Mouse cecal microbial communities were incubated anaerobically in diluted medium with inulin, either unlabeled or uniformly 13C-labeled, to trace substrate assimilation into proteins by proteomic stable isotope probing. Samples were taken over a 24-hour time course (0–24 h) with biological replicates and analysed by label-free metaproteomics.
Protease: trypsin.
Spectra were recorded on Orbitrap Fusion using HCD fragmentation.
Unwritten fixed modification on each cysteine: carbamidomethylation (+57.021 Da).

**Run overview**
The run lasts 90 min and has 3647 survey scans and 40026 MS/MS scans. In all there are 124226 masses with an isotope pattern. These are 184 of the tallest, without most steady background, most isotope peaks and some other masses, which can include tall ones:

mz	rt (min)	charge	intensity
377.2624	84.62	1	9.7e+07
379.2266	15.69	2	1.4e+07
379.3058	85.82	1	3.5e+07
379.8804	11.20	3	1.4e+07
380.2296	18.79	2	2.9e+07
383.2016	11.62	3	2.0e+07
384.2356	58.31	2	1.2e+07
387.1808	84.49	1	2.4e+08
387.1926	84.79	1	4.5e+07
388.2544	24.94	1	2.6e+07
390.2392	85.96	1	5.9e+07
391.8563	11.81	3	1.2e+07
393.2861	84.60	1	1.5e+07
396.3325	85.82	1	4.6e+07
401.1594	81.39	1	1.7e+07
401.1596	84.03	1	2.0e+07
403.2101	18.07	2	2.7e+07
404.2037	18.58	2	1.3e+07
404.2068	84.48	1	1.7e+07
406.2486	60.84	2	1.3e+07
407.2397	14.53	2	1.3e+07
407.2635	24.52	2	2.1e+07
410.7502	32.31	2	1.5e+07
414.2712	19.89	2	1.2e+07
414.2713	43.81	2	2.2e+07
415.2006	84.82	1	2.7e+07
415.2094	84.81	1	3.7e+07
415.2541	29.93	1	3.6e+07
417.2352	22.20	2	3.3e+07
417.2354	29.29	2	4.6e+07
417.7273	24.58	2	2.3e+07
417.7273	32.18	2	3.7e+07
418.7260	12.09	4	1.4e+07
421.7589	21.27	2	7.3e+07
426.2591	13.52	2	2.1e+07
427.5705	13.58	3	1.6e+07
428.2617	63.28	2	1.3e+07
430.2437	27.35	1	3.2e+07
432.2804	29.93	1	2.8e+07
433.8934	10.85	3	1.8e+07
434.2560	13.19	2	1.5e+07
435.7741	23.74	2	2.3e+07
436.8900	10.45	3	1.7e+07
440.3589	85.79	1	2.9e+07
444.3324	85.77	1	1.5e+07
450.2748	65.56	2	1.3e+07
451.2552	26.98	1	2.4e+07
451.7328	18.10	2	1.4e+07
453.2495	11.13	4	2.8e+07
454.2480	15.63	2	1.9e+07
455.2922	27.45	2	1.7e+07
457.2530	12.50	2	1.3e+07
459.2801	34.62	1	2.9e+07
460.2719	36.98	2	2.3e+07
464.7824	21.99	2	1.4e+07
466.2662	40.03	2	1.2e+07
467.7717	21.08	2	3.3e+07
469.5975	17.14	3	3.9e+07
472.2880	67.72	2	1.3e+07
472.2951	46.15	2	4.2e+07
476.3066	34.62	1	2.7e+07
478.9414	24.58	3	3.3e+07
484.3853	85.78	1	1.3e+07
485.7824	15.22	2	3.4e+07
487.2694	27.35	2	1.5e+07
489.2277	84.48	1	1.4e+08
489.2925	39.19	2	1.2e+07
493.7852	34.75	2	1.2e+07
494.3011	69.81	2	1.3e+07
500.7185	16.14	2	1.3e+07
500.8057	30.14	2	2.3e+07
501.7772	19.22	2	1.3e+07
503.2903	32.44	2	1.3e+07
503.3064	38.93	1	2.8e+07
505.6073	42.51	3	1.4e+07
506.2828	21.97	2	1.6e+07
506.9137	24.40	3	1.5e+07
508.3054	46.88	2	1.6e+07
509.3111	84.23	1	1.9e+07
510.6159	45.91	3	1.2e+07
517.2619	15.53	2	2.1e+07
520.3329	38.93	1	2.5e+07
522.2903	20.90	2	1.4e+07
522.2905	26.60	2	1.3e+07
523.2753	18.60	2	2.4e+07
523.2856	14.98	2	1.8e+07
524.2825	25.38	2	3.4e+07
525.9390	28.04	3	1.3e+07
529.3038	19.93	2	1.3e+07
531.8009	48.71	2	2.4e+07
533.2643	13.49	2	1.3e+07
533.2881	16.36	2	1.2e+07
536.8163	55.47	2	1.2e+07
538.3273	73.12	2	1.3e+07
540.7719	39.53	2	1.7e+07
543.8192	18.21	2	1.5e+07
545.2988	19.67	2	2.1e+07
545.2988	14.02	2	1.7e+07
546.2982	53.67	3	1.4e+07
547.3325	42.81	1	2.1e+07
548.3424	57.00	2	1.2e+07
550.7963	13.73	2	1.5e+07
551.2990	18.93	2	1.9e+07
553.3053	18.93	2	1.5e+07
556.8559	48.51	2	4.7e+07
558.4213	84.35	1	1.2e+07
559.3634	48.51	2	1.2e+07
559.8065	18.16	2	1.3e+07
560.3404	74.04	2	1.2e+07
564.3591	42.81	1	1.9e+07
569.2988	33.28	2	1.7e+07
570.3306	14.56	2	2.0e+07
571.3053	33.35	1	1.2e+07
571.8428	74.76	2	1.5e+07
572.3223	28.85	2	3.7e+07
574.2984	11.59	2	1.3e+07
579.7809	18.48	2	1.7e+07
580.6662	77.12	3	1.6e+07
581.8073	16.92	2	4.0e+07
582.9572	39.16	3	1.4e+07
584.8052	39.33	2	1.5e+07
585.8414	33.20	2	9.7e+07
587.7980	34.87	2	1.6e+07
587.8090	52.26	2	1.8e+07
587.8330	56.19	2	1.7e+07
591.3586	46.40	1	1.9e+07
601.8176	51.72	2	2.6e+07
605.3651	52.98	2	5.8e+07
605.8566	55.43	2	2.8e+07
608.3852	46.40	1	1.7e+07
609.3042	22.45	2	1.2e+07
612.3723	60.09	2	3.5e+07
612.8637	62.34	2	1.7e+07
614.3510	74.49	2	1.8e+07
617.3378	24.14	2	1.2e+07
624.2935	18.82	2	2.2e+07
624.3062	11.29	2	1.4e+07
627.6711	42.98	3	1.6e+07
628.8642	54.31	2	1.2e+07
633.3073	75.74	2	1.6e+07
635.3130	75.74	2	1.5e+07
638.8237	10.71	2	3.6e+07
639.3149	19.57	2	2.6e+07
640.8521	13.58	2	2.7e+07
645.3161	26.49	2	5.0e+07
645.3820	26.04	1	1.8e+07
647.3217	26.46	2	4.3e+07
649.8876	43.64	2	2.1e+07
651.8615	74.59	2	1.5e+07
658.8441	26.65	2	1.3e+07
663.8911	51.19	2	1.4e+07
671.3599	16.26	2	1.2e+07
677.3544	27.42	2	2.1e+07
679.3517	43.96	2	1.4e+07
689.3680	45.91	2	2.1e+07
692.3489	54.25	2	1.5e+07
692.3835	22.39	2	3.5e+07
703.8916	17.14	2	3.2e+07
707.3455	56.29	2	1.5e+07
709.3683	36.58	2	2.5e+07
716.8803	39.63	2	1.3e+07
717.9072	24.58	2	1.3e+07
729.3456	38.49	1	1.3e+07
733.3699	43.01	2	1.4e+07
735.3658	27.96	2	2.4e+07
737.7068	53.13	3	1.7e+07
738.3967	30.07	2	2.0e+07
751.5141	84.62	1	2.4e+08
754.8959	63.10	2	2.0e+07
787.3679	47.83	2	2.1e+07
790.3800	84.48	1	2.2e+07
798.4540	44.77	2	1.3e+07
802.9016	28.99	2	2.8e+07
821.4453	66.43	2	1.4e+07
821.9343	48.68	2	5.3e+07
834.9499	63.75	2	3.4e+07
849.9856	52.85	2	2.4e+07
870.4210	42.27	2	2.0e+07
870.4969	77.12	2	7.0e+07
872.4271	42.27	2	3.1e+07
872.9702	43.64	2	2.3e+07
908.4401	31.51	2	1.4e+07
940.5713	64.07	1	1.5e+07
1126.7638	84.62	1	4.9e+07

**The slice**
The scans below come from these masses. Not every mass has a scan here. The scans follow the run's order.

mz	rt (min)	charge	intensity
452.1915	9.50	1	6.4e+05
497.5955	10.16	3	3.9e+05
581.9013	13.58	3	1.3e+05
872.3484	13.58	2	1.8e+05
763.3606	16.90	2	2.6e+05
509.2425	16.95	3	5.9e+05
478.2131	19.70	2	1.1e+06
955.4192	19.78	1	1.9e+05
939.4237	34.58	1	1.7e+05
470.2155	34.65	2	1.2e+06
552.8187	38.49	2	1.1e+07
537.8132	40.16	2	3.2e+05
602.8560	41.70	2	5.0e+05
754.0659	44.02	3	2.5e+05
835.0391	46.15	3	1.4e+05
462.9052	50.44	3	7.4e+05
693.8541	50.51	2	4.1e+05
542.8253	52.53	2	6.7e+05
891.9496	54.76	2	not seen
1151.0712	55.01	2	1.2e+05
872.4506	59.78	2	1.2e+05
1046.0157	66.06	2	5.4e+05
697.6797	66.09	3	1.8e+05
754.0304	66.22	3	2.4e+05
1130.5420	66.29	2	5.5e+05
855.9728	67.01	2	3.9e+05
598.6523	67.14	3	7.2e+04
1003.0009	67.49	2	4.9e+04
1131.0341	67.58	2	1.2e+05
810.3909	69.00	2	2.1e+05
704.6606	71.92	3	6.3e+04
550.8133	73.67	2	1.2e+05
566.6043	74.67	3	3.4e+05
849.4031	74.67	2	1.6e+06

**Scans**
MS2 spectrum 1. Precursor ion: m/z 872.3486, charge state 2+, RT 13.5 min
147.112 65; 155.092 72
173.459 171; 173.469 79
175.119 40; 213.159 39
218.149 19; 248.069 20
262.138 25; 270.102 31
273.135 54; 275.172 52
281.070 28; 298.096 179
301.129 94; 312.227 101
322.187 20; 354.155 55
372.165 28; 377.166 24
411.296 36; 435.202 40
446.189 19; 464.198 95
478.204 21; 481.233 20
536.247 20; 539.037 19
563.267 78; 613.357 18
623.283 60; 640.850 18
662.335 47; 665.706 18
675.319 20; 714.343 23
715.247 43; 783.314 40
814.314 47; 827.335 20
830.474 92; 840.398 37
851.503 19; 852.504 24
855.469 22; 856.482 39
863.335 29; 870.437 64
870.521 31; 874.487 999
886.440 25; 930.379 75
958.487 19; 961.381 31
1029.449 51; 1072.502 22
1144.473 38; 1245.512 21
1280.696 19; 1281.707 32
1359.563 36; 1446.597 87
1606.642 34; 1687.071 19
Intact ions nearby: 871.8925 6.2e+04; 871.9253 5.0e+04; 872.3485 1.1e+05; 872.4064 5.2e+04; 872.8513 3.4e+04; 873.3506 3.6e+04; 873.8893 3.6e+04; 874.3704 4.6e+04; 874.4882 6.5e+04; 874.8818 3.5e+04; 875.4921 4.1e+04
Ion assignments:
  147.112 y1
  218.149 y2
  270.102 a2
  275.172 y3
  298.096 b2
  435.202 y4
  536.247 y5
  623.283 y6
  715.247 b6
  783.314 y7
  814.314 b7
  863.335 p-H2O 2+
  930.379 y8
  961.381 b8
  1029.449 y9
  1144.473 y10
  1245.512 y11
  1359.563 y12
  1446.597 y13
  1606.642 y14
Best match: HCSNTDVFCSTCGAK 99%

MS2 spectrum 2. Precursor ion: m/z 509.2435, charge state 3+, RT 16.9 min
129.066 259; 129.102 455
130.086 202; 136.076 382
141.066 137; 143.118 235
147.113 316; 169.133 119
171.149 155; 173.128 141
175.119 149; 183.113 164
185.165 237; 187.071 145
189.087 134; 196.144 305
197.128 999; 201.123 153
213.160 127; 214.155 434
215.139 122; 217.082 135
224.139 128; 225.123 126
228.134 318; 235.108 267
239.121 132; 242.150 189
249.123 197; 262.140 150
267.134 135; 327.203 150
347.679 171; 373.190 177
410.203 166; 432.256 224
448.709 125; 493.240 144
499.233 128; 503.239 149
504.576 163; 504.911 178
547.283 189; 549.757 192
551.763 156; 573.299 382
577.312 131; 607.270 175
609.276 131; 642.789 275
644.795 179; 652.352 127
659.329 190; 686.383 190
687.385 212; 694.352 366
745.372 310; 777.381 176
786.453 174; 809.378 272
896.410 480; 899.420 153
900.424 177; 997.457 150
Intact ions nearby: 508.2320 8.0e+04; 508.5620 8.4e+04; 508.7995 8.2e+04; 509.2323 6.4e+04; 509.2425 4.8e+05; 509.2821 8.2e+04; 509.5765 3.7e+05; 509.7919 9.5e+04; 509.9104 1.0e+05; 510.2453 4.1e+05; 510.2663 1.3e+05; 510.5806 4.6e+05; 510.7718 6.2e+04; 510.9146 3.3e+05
Ion assignments:
  129.102 y1-H2O
  130.086 y1-NH3
  147.113 y1
  214.155 a2
  224.139 b2-H2O
  225.123 b2-NH3
  242.150 b2
  347.679 y5 2+
  410.203 b4-H2O
  432.256 y3
  448.709 y7 2+
  499.233 y8 2+
  503.239 p-H2O 3+
  547.283 y4
  549.757 y9 2+
  607.270 y10 2+
  642.789 y11 2+
  694.352 y5
  809.378 y6
  896.410 y7
  997.457 y8
Best match: QIADTTSDFDREK 99%

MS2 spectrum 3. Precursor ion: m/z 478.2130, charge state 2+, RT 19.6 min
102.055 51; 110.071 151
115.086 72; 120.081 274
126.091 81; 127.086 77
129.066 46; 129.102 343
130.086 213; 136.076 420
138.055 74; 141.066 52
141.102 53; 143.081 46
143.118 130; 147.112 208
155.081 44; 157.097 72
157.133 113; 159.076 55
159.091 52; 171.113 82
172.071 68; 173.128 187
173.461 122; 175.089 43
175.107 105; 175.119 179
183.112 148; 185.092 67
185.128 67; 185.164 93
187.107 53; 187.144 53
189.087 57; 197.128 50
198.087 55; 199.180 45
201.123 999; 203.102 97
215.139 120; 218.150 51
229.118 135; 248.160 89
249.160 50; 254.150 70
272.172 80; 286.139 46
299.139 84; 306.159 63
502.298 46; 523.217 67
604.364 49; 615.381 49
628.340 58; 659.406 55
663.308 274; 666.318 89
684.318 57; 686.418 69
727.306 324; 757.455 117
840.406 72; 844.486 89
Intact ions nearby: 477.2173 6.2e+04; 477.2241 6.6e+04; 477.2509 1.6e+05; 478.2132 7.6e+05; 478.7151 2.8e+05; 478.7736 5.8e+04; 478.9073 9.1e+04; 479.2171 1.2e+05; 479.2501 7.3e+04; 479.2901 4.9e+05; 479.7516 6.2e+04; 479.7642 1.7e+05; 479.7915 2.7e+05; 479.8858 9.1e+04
Ion assignments:
  120.081 imm. F
  129.102 y1-H2O
  130.086 y1-NH3
  147.112 y1
  201.123 a2
  229.118 b2
  286.139 b3
  523.217 y4
  663.308 y6-CH4SO
  727.306 y6
Best match: DLGFNM[Oxidation]DK 99%

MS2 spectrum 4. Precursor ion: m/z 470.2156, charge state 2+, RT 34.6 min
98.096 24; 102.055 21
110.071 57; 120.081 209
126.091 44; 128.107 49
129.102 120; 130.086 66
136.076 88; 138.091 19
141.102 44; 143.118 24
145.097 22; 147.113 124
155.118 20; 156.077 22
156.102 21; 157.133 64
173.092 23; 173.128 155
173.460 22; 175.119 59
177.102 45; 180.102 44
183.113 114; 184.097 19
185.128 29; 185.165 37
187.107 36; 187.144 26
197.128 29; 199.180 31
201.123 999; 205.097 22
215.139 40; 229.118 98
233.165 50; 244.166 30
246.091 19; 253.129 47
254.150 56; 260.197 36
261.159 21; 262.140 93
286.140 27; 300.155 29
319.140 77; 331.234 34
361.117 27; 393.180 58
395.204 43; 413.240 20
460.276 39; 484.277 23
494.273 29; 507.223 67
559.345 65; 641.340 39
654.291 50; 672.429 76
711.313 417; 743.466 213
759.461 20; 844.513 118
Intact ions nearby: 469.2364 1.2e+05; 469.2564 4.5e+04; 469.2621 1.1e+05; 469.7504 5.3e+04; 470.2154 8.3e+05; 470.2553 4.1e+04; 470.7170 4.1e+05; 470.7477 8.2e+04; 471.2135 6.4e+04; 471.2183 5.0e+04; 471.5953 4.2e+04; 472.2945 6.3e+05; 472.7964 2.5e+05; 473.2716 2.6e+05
Relative to scan 3, this peptide measures about 15.99 Da lighter. Shared peaks include that scan's b2, b3 and y1. Moved by the same mass: scan 3's y4 to 507.223, y6 to 711.313.
Ion assignments:
  120.081 imm. F
  129.102 y1-H2O
  130.086 y1-NH3
  147.113 y1
  177.102 internal GF-CO
  201.123 a2
  205.097 internal GF
  229.118 b2
  246.091 internal NM
  262.140 y2
  286.140 b3
  319.140 y5-NH3 2+
  361.117 internal NMD
  393.180 y3
  507.223 y4
  654.291 y5
  711.313 y6
Best match: DLGFNMDK 99%

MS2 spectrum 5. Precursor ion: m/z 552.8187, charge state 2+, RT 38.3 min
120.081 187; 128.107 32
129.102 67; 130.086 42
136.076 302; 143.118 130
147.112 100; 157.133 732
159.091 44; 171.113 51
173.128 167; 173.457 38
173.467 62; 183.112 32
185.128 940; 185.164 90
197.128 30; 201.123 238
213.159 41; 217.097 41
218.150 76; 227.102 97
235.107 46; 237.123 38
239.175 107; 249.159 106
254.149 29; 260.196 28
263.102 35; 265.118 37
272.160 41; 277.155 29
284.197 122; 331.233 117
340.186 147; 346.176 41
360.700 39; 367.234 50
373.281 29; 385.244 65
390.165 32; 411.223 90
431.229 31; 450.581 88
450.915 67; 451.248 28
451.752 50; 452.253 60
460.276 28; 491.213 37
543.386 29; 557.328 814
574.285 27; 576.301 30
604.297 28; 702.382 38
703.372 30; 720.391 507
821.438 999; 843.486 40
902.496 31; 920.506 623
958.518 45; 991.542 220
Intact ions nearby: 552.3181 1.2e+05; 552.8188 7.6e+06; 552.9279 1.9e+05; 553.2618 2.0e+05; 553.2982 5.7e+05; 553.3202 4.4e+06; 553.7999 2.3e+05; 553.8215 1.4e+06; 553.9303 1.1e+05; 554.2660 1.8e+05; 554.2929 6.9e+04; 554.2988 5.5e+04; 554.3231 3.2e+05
Ion assignments:
  129.102 y1-H2O
  130.086 y1-NH3
  136.076 imm. Y
  143.118 internal AV-CO
  147.112 y1
  157.133 a2
  171.113 internal AV
  185.128 b2
  201.123 y2-NH3
  218.150 y2
  227.102 internal PE
  237.123 internal TY-CO
  254.149 internal AVT-H2O
  265.118 internal TY
  272.160 internal AVT
  284.197 b3
  331.233 y3
  340.186 internal PEI
  360.700 y6 2+
  367.234 b4-H2O
  385.244 b4
  390.165 internal YPE
  411.223 y7 2+
  451.752 y8-H2O 2+
  460.276 y4
  491.213 internal TYPE
  557.328 y5
  702.382 y6-H2O
  720.391 y6
  821.438 y7
  902.496 y8-H2O
  920.506 y8
  958.518 b9
  991.542 y9
Best match: LAVTYPEIAK 99%

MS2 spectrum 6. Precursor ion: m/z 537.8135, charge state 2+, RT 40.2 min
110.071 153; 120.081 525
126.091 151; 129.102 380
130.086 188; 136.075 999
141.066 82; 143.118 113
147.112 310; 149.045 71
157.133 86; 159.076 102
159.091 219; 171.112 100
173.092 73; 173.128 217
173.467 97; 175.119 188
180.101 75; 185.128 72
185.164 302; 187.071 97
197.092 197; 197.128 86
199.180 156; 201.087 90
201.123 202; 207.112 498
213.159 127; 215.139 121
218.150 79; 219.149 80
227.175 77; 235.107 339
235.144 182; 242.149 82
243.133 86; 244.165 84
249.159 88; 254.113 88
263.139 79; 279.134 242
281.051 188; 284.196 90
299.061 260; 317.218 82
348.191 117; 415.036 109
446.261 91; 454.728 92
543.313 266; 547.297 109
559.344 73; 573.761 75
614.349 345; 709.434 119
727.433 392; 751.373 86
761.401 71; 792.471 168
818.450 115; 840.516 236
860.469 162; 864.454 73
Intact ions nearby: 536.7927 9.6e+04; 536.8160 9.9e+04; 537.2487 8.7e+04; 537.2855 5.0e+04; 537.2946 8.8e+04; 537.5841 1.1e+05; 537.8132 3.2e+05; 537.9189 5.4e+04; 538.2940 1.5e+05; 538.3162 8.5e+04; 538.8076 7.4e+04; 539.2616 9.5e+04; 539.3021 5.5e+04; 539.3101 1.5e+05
Ion assignments:
  129.102 y1-H2O
  130.086 y1-NH3
  136.075 imm. Y
  147.112 y1
  207.112 a2
  235.107 b2
  317.218 y3
  348.191 b3
  446.261 y4
  543.313 y5
  614.349 y6
  727.433 y7
  840.516 y8
Best match: AYIIAPEGLK 50% or AYILAPEGLK 50%

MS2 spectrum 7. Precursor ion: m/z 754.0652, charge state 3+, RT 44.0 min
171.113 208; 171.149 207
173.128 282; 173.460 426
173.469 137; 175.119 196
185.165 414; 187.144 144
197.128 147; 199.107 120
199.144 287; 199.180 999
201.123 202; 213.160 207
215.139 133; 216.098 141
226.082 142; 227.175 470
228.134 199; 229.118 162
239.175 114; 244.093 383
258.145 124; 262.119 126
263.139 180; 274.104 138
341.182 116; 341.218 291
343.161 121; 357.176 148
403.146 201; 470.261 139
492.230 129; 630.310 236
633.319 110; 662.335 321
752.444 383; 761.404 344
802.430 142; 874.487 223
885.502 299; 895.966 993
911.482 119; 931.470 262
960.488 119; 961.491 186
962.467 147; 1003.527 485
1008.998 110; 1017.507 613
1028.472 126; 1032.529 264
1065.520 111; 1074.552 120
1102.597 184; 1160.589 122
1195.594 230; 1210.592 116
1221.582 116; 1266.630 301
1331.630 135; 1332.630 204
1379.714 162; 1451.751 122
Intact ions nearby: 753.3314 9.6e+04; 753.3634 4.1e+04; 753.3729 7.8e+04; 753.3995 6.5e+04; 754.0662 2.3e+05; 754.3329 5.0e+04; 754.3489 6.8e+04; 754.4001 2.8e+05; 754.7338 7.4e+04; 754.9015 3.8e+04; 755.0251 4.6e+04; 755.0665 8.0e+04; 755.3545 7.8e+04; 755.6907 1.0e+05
Ion assignments:
  199.180 a2
  227.175 b2
  258.145 y2-NH3
  341.182 internal PTAA
  341.218 b3
  357.176 internal INE
  470.261 b4
  633.319 y5
  895.966 y17 2+
  960.488 y18 2+
  1008.998 y19-NH3 2+
  1017.507 y19 2+
  1032.529 y9
  1195.594 y10
  1266.630 y11
  1379.714 y12
Best match: IINEPTAAALAYGVDKE[Methyl]QSQK 35% or something unlisted 65%

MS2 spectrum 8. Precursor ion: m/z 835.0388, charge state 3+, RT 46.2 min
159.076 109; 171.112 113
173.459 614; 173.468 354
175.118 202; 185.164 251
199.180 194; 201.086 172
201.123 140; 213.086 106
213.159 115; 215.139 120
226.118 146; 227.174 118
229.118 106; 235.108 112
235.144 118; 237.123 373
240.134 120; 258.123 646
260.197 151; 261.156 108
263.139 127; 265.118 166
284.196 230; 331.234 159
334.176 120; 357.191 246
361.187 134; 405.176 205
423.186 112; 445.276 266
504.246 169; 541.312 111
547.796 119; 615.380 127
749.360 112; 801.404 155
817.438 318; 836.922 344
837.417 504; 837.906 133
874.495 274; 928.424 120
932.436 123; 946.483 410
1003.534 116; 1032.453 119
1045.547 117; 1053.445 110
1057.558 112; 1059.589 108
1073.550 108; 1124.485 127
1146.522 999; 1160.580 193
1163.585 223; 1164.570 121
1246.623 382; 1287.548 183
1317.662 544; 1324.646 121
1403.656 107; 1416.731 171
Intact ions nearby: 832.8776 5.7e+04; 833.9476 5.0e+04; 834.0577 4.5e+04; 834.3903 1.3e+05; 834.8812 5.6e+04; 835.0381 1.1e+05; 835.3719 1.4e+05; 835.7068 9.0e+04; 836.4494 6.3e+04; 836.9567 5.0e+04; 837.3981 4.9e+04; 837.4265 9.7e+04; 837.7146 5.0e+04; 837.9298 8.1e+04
Ion assignments:
  159.076 a2
  260.197 y2
  445.276 y4
  615.380 y6
  817.438 y8
  946.483 y9
  1045.547 y10
  1160.580 y11
Best match: GEPDHWNNETYDVEDSAVGQIK 90%

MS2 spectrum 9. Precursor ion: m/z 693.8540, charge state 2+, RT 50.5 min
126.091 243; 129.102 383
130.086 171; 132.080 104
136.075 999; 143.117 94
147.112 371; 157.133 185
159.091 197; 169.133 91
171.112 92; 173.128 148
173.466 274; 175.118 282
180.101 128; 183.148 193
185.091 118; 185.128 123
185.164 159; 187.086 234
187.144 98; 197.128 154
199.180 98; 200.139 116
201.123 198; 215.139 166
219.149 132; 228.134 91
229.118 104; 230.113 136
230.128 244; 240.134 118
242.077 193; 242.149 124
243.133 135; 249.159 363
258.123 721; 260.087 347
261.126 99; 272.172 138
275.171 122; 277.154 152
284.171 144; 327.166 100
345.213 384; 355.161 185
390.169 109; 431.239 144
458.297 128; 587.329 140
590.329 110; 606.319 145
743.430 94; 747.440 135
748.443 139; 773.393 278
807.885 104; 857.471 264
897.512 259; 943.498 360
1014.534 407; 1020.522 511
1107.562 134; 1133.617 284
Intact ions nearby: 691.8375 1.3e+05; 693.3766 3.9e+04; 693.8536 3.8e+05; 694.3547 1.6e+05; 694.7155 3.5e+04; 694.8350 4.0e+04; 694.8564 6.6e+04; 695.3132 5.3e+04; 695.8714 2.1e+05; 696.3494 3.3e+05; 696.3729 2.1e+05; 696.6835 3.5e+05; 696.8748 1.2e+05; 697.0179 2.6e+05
Ion assignments:
  129.102 y1-H2O
  130.086 y1-NH3
  147.112 y1
  242.077 b3-H2O
  242.149 internal IAG
  260.087 b3
  284.171 y2
  355.161 b4-H2O
  431.239 y3
  587.329 y5
  773.393 y7
  943.498 y9
  1014.534 y10
Best match: DGSIAGIADGVFHK 99%

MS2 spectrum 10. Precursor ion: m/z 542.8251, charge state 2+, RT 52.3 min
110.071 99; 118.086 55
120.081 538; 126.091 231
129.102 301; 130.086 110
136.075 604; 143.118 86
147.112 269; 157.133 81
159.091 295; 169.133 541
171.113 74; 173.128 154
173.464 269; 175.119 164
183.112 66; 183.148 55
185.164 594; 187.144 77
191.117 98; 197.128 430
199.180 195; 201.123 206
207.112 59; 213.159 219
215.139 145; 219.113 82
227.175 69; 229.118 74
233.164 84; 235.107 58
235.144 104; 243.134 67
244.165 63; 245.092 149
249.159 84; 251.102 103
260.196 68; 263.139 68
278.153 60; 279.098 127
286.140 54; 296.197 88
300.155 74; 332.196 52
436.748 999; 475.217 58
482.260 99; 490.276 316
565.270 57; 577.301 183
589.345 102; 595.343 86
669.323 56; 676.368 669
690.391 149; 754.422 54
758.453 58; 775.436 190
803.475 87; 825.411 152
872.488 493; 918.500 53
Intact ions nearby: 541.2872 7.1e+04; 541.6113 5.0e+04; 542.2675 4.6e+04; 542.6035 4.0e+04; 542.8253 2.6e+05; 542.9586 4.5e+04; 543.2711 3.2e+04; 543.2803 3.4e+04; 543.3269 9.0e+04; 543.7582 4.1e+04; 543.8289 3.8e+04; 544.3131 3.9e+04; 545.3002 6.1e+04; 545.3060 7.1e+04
Ion assignments:
  129.102 y1-H2O
  130.086 y1-NH3
  147.112 y1
  185.164 a2
  213.159 b2
  278.153 y2
  286.140 internal VGE
  296.197 internal VPV
  300.155 internal GEI
  436.748 y8 2+
  482.260 internal PVVGE
  577.301 y5
  595.343 internal PVVGEI
  676.368 y6
  775.436 y7
  872.488 y8
Best match: LVPVVGEIMK 99%

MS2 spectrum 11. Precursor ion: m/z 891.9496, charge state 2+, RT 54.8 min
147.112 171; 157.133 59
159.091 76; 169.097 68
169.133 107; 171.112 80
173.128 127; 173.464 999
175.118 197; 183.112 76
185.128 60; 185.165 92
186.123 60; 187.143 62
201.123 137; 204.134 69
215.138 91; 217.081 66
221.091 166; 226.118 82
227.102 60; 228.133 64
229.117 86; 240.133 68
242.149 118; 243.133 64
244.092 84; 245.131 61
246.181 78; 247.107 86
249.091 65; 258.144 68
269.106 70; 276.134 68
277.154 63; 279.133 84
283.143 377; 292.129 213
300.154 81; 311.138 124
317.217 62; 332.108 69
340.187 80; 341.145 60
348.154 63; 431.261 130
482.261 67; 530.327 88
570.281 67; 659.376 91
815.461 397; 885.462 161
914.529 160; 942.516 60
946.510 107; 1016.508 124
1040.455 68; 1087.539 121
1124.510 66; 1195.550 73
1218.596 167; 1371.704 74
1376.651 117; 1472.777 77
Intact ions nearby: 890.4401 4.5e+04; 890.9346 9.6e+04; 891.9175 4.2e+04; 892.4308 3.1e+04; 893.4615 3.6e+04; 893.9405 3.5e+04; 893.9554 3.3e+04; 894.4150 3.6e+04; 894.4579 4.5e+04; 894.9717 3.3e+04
Ion assignments:
  147.112 y1
  228.133 internal GAV
  246.181 y2
  283.143 a2
  311.138 b2
  317.217 y3
  431.261 y5
  530.327 y6
  659.376 y7
  815.461 y9
  914.529 y10
  1371.704 y14
Best match: FYTNDDLVGVEVGGAVK 99%
Another precursor seems to contribute: YGALGTMAMGEGGPELVK/2 at m/z 890.93, with b2 221.091, b3 292.129, y9 885.462, y10 1016.508, y11 1087.539, y14 1376.651

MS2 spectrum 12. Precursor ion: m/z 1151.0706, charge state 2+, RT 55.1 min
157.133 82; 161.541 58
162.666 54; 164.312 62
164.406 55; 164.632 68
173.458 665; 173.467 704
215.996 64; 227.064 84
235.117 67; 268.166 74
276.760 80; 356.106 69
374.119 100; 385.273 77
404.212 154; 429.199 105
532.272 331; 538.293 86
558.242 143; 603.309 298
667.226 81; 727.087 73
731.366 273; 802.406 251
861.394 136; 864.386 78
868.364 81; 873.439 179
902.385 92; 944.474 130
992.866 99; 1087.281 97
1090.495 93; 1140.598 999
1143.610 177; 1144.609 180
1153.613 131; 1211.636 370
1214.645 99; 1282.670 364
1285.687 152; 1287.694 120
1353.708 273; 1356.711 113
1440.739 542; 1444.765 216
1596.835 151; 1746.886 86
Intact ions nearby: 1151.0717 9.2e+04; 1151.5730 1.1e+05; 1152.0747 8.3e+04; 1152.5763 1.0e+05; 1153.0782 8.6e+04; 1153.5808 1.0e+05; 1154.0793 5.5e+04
Ion assignments:
  157.133 a2
  268.166 internal APV
  356.106 internal EDE-H2O
  374.119 internal EDE
  404.212 y4
  429.199 b4
  532.272 y6
  558.242 b5
  603.309 y7
  731.366 y9
  802.406 y10
  861.394 b8
  873.439 y11
  944.474 y12
  1090.495 b11
  1140.598 y14
  1211.636 y15
  1282.670 y16
  1353.708 y17
  1440.739 y18
  1596.835 y20
Best match: AIEDEFGVSAAAPVAAAGAAGAGAEK 99%

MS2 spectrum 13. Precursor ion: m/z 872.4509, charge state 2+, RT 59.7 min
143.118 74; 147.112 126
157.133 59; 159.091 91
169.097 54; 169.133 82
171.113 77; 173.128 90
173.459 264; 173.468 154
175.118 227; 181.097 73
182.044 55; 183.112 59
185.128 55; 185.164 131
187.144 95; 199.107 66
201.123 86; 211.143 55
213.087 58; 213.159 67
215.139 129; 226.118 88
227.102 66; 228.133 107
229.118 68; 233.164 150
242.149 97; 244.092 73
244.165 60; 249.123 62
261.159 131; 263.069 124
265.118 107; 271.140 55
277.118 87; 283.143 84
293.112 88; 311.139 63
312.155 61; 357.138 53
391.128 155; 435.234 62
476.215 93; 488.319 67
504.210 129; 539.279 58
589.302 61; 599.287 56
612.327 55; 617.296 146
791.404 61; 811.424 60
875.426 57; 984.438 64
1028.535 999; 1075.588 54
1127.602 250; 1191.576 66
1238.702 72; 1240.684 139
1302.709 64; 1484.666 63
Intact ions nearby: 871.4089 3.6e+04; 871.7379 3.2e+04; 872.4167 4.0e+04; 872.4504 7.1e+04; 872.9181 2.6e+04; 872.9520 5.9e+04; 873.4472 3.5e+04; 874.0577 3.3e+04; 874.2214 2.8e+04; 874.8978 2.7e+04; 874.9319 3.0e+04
Ion assignments:
  175.118 y1
  242.149 internal AGL
  263.069 b2
  391.128 b4
  476.215 a5
  488.319 y4
  504.210 b5
  589.302 a6
  599.287 b6-H2O
  617.296 b6
  1028.535 y9
  1127.602 y10
  1240.684 y11
Best match: DM[Oxidation]AGLLVPQEADTLVR 90%

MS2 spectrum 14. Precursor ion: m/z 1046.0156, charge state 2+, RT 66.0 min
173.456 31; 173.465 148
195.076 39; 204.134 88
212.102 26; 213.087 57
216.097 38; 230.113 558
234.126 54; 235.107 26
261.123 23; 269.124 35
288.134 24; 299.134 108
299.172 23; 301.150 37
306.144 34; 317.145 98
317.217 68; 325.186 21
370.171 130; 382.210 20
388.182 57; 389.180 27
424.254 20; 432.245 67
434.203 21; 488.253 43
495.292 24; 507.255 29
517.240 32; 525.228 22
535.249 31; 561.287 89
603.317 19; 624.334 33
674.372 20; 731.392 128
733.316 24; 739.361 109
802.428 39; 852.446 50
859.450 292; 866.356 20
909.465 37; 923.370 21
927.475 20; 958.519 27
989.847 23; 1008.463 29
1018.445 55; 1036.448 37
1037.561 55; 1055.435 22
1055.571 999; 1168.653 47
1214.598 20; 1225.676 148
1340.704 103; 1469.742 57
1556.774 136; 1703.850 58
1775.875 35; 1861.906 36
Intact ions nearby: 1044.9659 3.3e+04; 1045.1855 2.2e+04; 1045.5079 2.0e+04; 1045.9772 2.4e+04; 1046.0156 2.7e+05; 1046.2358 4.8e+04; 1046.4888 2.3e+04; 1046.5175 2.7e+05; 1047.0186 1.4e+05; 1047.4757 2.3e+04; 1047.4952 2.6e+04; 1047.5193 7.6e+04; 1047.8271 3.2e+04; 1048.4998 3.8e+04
Ion assignments:
  204.134 y2
  212.102 b2-H2O
  213.087 b2-NH3
  216.097 internal QS
  230.113 b2
  235.107 internal FS
  288.134 internal SAF-H2O
  299.134 b3-H2O
  299.172 internal GAGL
  306.144 internal SAF
  317.145 b3
  317.217 y3
  325.186 internal PVGA
  370.171 b4-H2O
  382.210 internal PVGAG
  388.182 b4
  432.245 y4
  434.203 internal QSAF
  495.292 internal PVGAGL
  507.255 a5
  517.240 b5-H2O
  535.249 b5
  561.287 y5
  674.372 y6
  731.392 y7
  733.316 b7-H2O
  802.428 y8
  859.450 y9
  866.356 b8
  923.370 b9
  958.519 y10
  1008.463 a10
  1018.445 b10-H2O
  1036.448 b10
  1037.561 y11-H2O
  1055.571 y11
  1168.653 y12
  1225.676 y13
  1340.704 y14
  1469.742 y15
  1556.774 y16
  1703.850 y17
  1861.906 y19
Best match: TQSAFSEDGLPVGAGLEDLGK 99%

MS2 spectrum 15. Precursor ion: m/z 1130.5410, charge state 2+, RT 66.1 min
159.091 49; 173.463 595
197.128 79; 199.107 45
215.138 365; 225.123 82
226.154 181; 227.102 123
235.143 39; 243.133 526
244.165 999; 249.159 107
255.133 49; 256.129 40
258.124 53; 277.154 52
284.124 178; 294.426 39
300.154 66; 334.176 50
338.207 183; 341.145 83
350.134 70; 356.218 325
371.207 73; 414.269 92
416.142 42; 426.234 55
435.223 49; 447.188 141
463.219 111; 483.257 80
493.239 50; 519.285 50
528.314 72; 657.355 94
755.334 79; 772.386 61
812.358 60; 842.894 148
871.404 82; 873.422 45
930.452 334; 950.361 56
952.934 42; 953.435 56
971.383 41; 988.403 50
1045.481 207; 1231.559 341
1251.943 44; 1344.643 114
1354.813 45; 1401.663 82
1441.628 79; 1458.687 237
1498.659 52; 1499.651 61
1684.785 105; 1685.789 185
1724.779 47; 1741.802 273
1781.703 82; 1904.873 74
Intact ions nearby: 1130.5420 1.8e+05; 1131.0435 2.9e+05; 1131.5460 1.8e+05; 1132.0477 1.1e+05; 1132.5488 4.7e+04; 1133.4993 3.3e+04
Ion assignments:
  159.091 imm. W
  199.107 internal PE-CO
  215.138 a2
  225.123 b2-H2O
  226.154 y2-H2O
  227.102 internal PE
  243.133 b2
  244.165 y2
  249.159 internal LY-CO
  277.154 internal LY
  284.124 internal GPE
  334.176 internal LYG
  338.207 b3-H2O
  341.145 internal GPEG
  356.218 b3
  414.269 y4
  416.142 internal DENG
  447.188 internal YGPE
  519.285 b4
  528.314 y5
  657.355 y6
  772.386 y7
  842.894 y16 2+
  871.404 y17 2+
  873.422 y8
  930.452 y9
  952.934 y18 2+
  953.435 y18 2+ 13C
  1045.481 y10
  1231.559 y11
  1344.643 y12
  1401.663 y13
  1458.687 y14
  1684.785 y16
  1685.789 y16 13C
  1724.779 y17-NH3
  1741.802 y17
  1904.873 y18
Best match: EILYGPEGGLWDGTDENGIPK 99%

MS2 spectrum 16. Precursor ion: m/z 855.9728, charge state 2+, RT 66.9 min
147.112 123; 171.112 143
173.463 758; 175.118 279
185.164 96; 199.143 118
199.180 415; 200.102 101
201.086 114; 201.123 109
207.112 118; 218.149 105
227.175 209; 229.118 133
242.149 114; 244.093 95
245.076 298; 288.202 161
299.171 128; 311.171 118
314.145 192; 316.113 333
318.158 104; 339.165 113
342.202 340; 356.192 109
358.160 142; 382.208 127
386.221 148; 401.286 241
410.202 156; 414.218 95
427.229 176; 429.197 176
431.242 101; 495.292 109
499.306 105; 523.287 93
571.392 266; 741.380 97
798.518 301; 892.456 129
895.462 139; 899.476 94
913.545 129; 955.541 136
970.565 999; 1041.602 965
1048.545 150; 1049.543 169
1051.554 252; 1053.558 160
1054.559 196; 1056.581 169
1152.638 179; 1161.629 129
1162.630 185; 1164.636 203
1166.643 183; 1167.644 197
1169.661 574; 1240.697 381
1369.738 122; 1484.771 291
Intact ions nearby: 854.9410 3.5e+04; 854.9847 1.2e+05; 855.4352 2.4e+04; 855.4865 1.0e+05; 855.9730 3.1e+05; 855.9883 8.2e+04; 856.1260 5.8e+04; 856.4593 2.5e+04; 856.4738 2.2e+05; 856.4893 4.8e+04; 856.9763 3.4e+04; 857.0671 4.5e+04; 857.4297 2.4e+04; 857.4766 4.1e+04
Ion assignments: -
Best match: no peptide assigned

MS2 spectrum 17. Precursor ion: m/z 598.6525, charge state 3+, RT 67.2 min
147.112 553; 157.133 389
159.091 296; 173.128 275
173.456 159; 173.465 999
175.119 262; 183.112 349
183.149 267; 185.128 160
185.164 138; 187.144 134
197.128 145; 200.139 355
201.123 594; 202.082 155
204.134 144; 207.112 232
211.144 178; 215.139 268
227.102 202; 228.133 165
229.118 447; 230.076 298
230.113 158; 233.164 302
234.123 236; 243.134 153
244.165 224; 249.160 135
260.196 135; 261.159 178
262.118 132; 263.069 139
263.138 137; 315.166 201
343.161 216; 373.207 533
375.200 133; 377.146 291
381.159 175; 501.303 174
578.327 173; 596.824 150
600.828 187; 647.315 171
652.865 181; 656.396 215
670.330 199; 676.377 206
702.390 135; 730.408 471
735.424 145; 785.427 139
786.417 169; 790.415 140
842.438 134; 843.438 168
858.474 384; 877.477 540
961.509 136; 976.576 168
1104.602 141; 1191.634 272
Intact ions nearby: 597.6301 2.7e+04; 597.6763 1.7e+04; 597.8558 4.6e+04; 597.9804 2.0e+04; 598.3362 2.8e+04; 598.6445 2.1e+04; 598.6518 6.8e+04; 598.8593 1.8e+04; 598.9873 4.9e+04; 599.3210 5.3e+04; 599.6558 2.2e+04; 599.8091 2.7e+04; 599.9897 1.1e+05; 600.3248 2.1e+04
Ion assignments:
  147.112 y1
  201.123 a2
  229.118 b2
  315.166 a3
  343.161 b3
  373.207 y3
  375.200 internal NFL
  377.146 internal DNF
  501.303 y4
  652.865 y11 2+
  730.408 y6
  877.477 y7
  1104.602 y9
  1191.634 y10
Best match: IDNFLSNLFTQKPEK 99%

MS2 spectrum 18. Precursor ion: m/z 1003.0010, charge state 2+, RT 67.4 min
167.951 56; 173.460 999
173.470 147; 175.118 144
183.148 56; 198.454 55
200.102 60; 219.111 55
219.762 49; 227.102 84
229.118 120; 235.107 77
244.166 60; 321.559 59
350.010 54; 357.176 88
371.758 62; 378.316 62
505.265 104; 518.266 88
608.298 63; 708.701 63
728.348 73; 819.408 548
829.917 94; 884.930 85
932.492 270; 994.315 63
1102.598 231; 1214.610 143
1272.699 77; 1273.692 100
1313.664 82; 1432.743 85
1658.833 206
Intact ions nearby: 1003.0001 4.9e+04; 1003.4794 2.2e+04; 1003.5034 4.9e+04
Ion assignments:
  175.118 y1
  200.102 internal AQ
  219.111 b2
  227.102 internal PE
  518.266 y5
  819.408 y8
  829.917 y16 2+
  932.492 y9
  1102.598 y11
  1272.699 y13
  1273.692 y13 13C
  1432.743 y14
  1658.833 y16
Best match: FAQPECGLGIIPGFGGTQR 99%

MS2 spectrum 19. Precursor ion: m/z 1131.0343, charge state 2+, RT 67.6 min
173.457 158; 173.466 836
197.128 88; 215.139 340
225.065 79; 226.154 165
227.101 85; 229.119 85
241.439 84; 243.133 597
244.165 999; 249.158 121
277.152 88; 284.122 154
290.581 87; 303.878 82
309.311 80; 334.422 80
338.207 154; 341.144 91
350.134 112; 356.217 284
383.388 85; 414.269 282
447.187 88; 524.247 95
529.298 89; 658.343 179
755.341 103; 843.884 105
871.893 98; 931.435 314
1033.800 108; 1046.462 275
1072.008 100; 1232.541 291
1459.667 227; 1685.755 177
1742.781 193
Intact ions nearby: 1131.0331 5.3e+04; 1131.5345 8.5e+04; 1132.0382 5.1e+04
Compared with scan 15, this peptide measures about 0.99 Da heavier. The peaks in common include scan 15's b2, b3, y2 and y4. Shifted by that mass: scan 15's y5 to 529.298, y6 to 658.343, y9 to 931.435, y10 to 1046.462, y11 to 1232.541.
Ion assignments:
  215.139 a2
  226.154 y2-H2O
  227.101 internal PE
  243.133 b2
  244.165 y2
  249.158 internal LY-CO
  277.152 internal LY
  284.122 internal GPE
  338.207 b3-H2O
  341.144 internal GPEG
  356.217 b3
  414.269 y4
  447.187 internal YGPE
  529.298 y5
  658.343 y6
  871.893 y17 2+
  931.435 y9
  1046.462 y10
  1232.541 y11
  1459.667 y14
  1685.755 y16
  1742.781 y17
Best match: EILYGPEGGLWDGTDEN[Deamidated]GIPK 99%

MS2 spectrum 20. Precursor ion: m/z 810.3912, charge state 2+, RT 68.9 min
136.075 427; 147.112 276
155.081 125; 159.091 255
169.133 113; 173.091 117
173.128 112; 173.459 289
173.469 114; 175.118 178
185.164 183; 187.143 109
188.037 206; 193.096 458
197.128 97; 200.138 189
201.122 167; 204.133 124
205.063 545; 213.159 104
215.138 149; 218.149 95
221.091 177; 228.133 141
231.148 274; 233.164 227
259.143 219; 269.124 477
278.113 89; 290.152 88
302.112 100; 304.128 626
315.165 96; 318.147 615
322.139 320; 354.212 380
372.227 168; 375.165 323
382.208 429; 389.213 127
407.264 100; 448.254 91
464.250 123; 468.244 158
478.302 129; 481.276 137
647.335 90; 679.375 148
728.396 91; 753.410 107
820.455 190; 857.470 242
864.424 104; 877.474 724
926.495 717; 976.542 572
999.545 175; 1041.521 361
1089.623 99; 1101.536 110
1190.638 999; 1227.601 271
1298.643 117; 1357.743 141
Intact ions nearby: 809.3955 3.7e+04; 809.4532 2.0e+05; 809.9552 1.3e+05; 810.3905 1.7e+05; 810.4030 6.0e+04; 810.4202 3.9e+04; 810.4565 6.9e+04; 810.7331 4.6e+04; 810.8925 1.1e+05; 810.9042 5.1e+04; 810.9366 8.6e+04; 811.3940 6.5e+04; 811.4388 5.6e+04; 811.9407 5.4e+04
Ion assignments:
  136.075 imm. Y
  147.112 y1
  159.091 imm. W
  193.096 a2
  221.091 b2
  304.128 b3-H2O
  322.139 b3
  375.165 b4-H2O
  407.264 y3
  478.302 y4
  728.396 y6
  926.495 y8
  1041.521 y9
  1227.601 y10
  1298.643 y11
Best match: GYTAWDPTSYAFIK 99%

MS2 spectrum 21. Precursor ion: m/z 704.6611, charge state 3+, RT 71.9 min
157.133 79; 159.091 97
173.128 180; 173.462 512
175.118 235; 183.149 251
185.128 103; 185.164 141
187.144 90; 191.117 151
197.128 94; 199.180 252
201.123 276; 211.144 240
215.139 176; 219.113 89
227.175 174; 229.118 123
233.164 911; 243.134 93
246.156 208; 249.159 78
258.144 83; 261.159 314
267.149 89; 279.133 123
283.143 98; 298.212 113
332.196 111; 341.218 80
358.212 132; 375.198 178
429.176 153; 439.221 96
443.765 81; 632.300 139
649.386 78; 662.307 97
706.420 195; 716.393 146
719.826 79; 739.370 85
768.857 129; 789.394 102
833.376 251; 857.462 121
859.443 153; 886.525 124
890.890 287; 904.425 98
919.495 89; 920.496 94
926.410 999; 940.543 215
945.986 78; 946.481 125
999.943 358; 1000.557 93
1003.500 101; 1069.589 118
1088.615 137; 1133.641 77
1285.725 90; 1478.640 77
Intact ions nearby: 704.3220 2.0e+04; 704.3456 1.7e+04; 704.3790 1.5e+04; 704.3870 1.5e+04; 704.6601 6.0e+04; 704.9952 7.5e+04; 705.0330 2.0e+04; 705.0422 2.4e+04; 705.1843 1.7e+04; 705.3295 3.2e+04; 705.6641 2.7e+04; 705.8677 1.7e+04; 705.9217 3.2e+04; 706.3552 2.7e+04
Ion assignments:
  159.091 imm. W
  175.118 y1
  191.117 internal FA-CO
  201.123 internal EV-CO
  219.113 internal FA
  229.118 internal EV
  233.164 a2
  246.156 y2
  261.159 b2
  332.196 b3
  375.198 y3
  768.857 y12 2+
  789.394 y6
  833.376 y13 2+
  890.890 y14 2+
  926.410 y15 2+
  999.943 y16 2+
Best match: LFADEVDFDRDWLDEAR 99%

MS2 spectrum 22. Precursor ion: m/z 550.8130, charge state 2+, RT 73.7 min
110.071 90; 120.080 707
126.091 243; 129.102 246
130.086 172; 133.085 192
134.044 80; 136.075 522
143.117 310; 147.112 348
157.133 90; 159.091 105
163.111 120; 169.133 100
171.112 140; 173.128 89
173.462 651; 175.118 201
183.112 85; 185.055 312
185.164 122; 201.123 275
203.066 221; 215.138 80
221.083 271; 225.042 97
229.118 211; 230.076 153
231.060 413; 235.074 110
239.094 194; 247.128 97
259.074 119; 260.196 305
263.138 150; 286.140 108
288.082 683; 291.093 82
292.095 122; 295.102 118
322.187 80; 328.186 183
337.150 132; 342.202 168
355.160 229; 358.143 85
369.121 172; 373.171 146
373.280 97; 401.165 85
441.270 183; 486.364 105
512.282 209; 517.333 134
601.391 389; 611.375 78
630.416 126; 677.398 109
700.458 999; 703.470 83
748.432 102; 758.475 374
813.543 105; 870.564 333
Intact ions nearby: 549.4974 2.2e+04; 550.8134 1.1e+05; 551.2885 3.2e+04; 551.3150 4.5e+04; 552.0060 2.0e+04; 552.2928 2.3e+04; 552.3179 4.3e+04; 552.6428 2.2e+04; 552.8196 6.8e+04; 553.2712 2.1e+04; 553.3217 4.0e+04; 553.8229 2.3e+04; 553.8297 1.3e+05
Ion assignments:
  129.102 y1-H2O
  130.086 y1-NH3
  147.112 y1
  203.066 a2
  231.060 b2
  260.196 y2
  286.140 internal DGL
  288.082 b3
  328.186 internal LVD
  342.202 internal DLL
  373.171 a4
  373.280 y3
  401.165 b4
  441.270 internal LVDL
  486.364 y4
  601.391 y5
  700.458 y6
  813.543 y7
  870.564 y8
Best match: DDGLVDLLIK 99%

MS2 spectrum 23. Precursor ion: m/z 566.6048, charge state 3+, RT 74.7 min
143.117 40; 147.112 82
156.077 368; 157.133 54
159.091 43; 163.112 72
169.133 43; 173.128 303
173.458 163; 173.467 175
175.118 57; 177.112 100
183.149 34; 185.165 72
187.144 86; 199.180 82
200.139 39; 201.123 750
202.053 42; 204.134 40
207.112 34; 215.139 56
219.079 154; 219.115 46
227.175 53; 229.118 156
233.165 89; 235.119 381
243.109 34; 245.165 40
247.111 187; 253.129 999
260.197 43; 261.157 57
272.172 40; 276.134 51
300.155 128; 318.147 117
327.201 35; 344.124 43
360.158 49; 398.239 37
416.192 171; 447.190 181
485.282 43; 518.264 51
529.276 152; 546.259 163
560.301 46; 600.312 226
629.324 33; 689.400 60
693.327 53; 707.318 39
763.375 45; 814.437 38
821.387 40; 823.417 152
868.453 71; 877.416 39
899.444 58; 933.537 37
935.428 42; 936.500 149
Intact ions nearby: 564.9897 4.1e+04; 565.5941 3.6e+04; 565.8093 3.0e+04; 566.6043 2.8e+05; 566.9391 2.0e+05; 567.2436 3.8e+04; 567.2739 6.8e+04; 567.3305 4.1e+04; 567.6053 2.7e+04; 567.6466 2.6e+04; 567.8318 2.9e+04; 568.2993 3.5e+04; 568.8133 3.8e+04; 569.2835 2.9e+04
Ion assignments:
  156.077 y1
  201.123 a2
  219.079 internal AM[Oxidation]
  219.115 internal M[Oxidation]V-CO
  229.118 b2
  235.119 y2-H2O
  243.109 internal QN
  247.111 internal M[Oxidation]V
  253.129 y2
  276.134 internal FQ
  300.155 b3
  318.147 internal AM[Oxidation]V
  416.192 y3
  447.190 b4
  518.264 a5
  529.276 y4
  546.259 b5
  600.312 y5
  629.324 b6-CH4SO
  693.327 b6
  763.375 y6
  821.387 b7
  877.416 y7
  935.428 b8
Best match: DIAM[Oxidation]VFQNYALYPH 99%

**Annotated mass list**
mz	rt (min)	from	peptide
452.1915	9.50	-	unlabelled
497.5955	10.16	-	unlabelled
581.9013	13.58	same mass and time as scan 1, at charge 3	HCSNTDVFCSTCGAK
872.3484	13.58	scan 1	HCSNTDVFCSTCGAK
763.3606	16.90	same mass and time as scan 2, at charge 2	QIADTTSDFDREK
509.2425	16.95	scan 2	QIADTTSDFDREK
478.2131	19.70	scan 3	DLGFNM[Oxidation]DK
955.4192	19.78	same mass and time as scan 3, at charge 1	DLGFNM[Oxidation]DK
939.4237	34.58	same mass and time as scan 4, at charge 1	DLGFNMDK
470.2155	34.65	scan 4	DLGFNMDK
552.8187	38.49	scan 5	LAVTYPEIAK
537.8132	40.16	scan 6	AYIIAPEGLK (I or L uncertain)
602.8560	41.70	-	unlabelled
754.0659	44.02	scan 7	IINEPTAAALAYGVDKE[Methyl]QSQK (only a guess)
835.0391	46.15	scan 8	GEPDHWNNETYDVEDSAVGQIK
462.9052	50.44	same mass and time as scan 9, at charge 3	DGSIAGIADGVFHK
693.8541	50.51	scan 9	DGSIAGIADGVFHK
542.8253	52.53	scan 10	LVPVVGEIMK
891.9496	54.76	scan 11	FYTNDDLVGVEVGGAVK
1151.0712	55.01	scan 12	AIEDEFGVSAAAPVAAAGAAGAGAEK
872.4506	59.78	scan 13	DM[Oxidation]AGLLVPQEADTLVR
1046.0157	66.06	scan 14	TQSAFSEDGLPVGAGLEDLGK
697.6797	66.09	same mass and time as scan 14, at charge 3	TQSAFSEDGLPVGAGLEDLGK
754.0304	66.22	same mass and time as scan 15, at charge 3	EILYGPEGGLWDGTDENGIPK
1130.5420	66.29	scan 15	EILYGPEGGLWDGTDENGIPK
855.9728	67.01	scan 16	unlabelled
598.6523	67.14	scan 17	IDNFLSNLFTQKPEK
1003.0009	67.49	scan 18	FAQPECGLGIIPGFGGTQR
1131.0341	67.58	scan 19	EILYGPEGGLWDGTDEN[Deamidated]GIPK
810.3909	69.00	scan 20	GYTAWDPTSYAFIK
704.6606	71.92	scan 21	LFADEVDFDRDWLDEAR
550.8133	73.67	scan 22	DDGLVDLLIK
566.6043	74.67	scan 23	DIAM[Oxidation]VFQNYALYPH
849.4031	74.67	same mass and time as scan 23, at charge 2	DIAM[Oxidation]VFQNYALYPH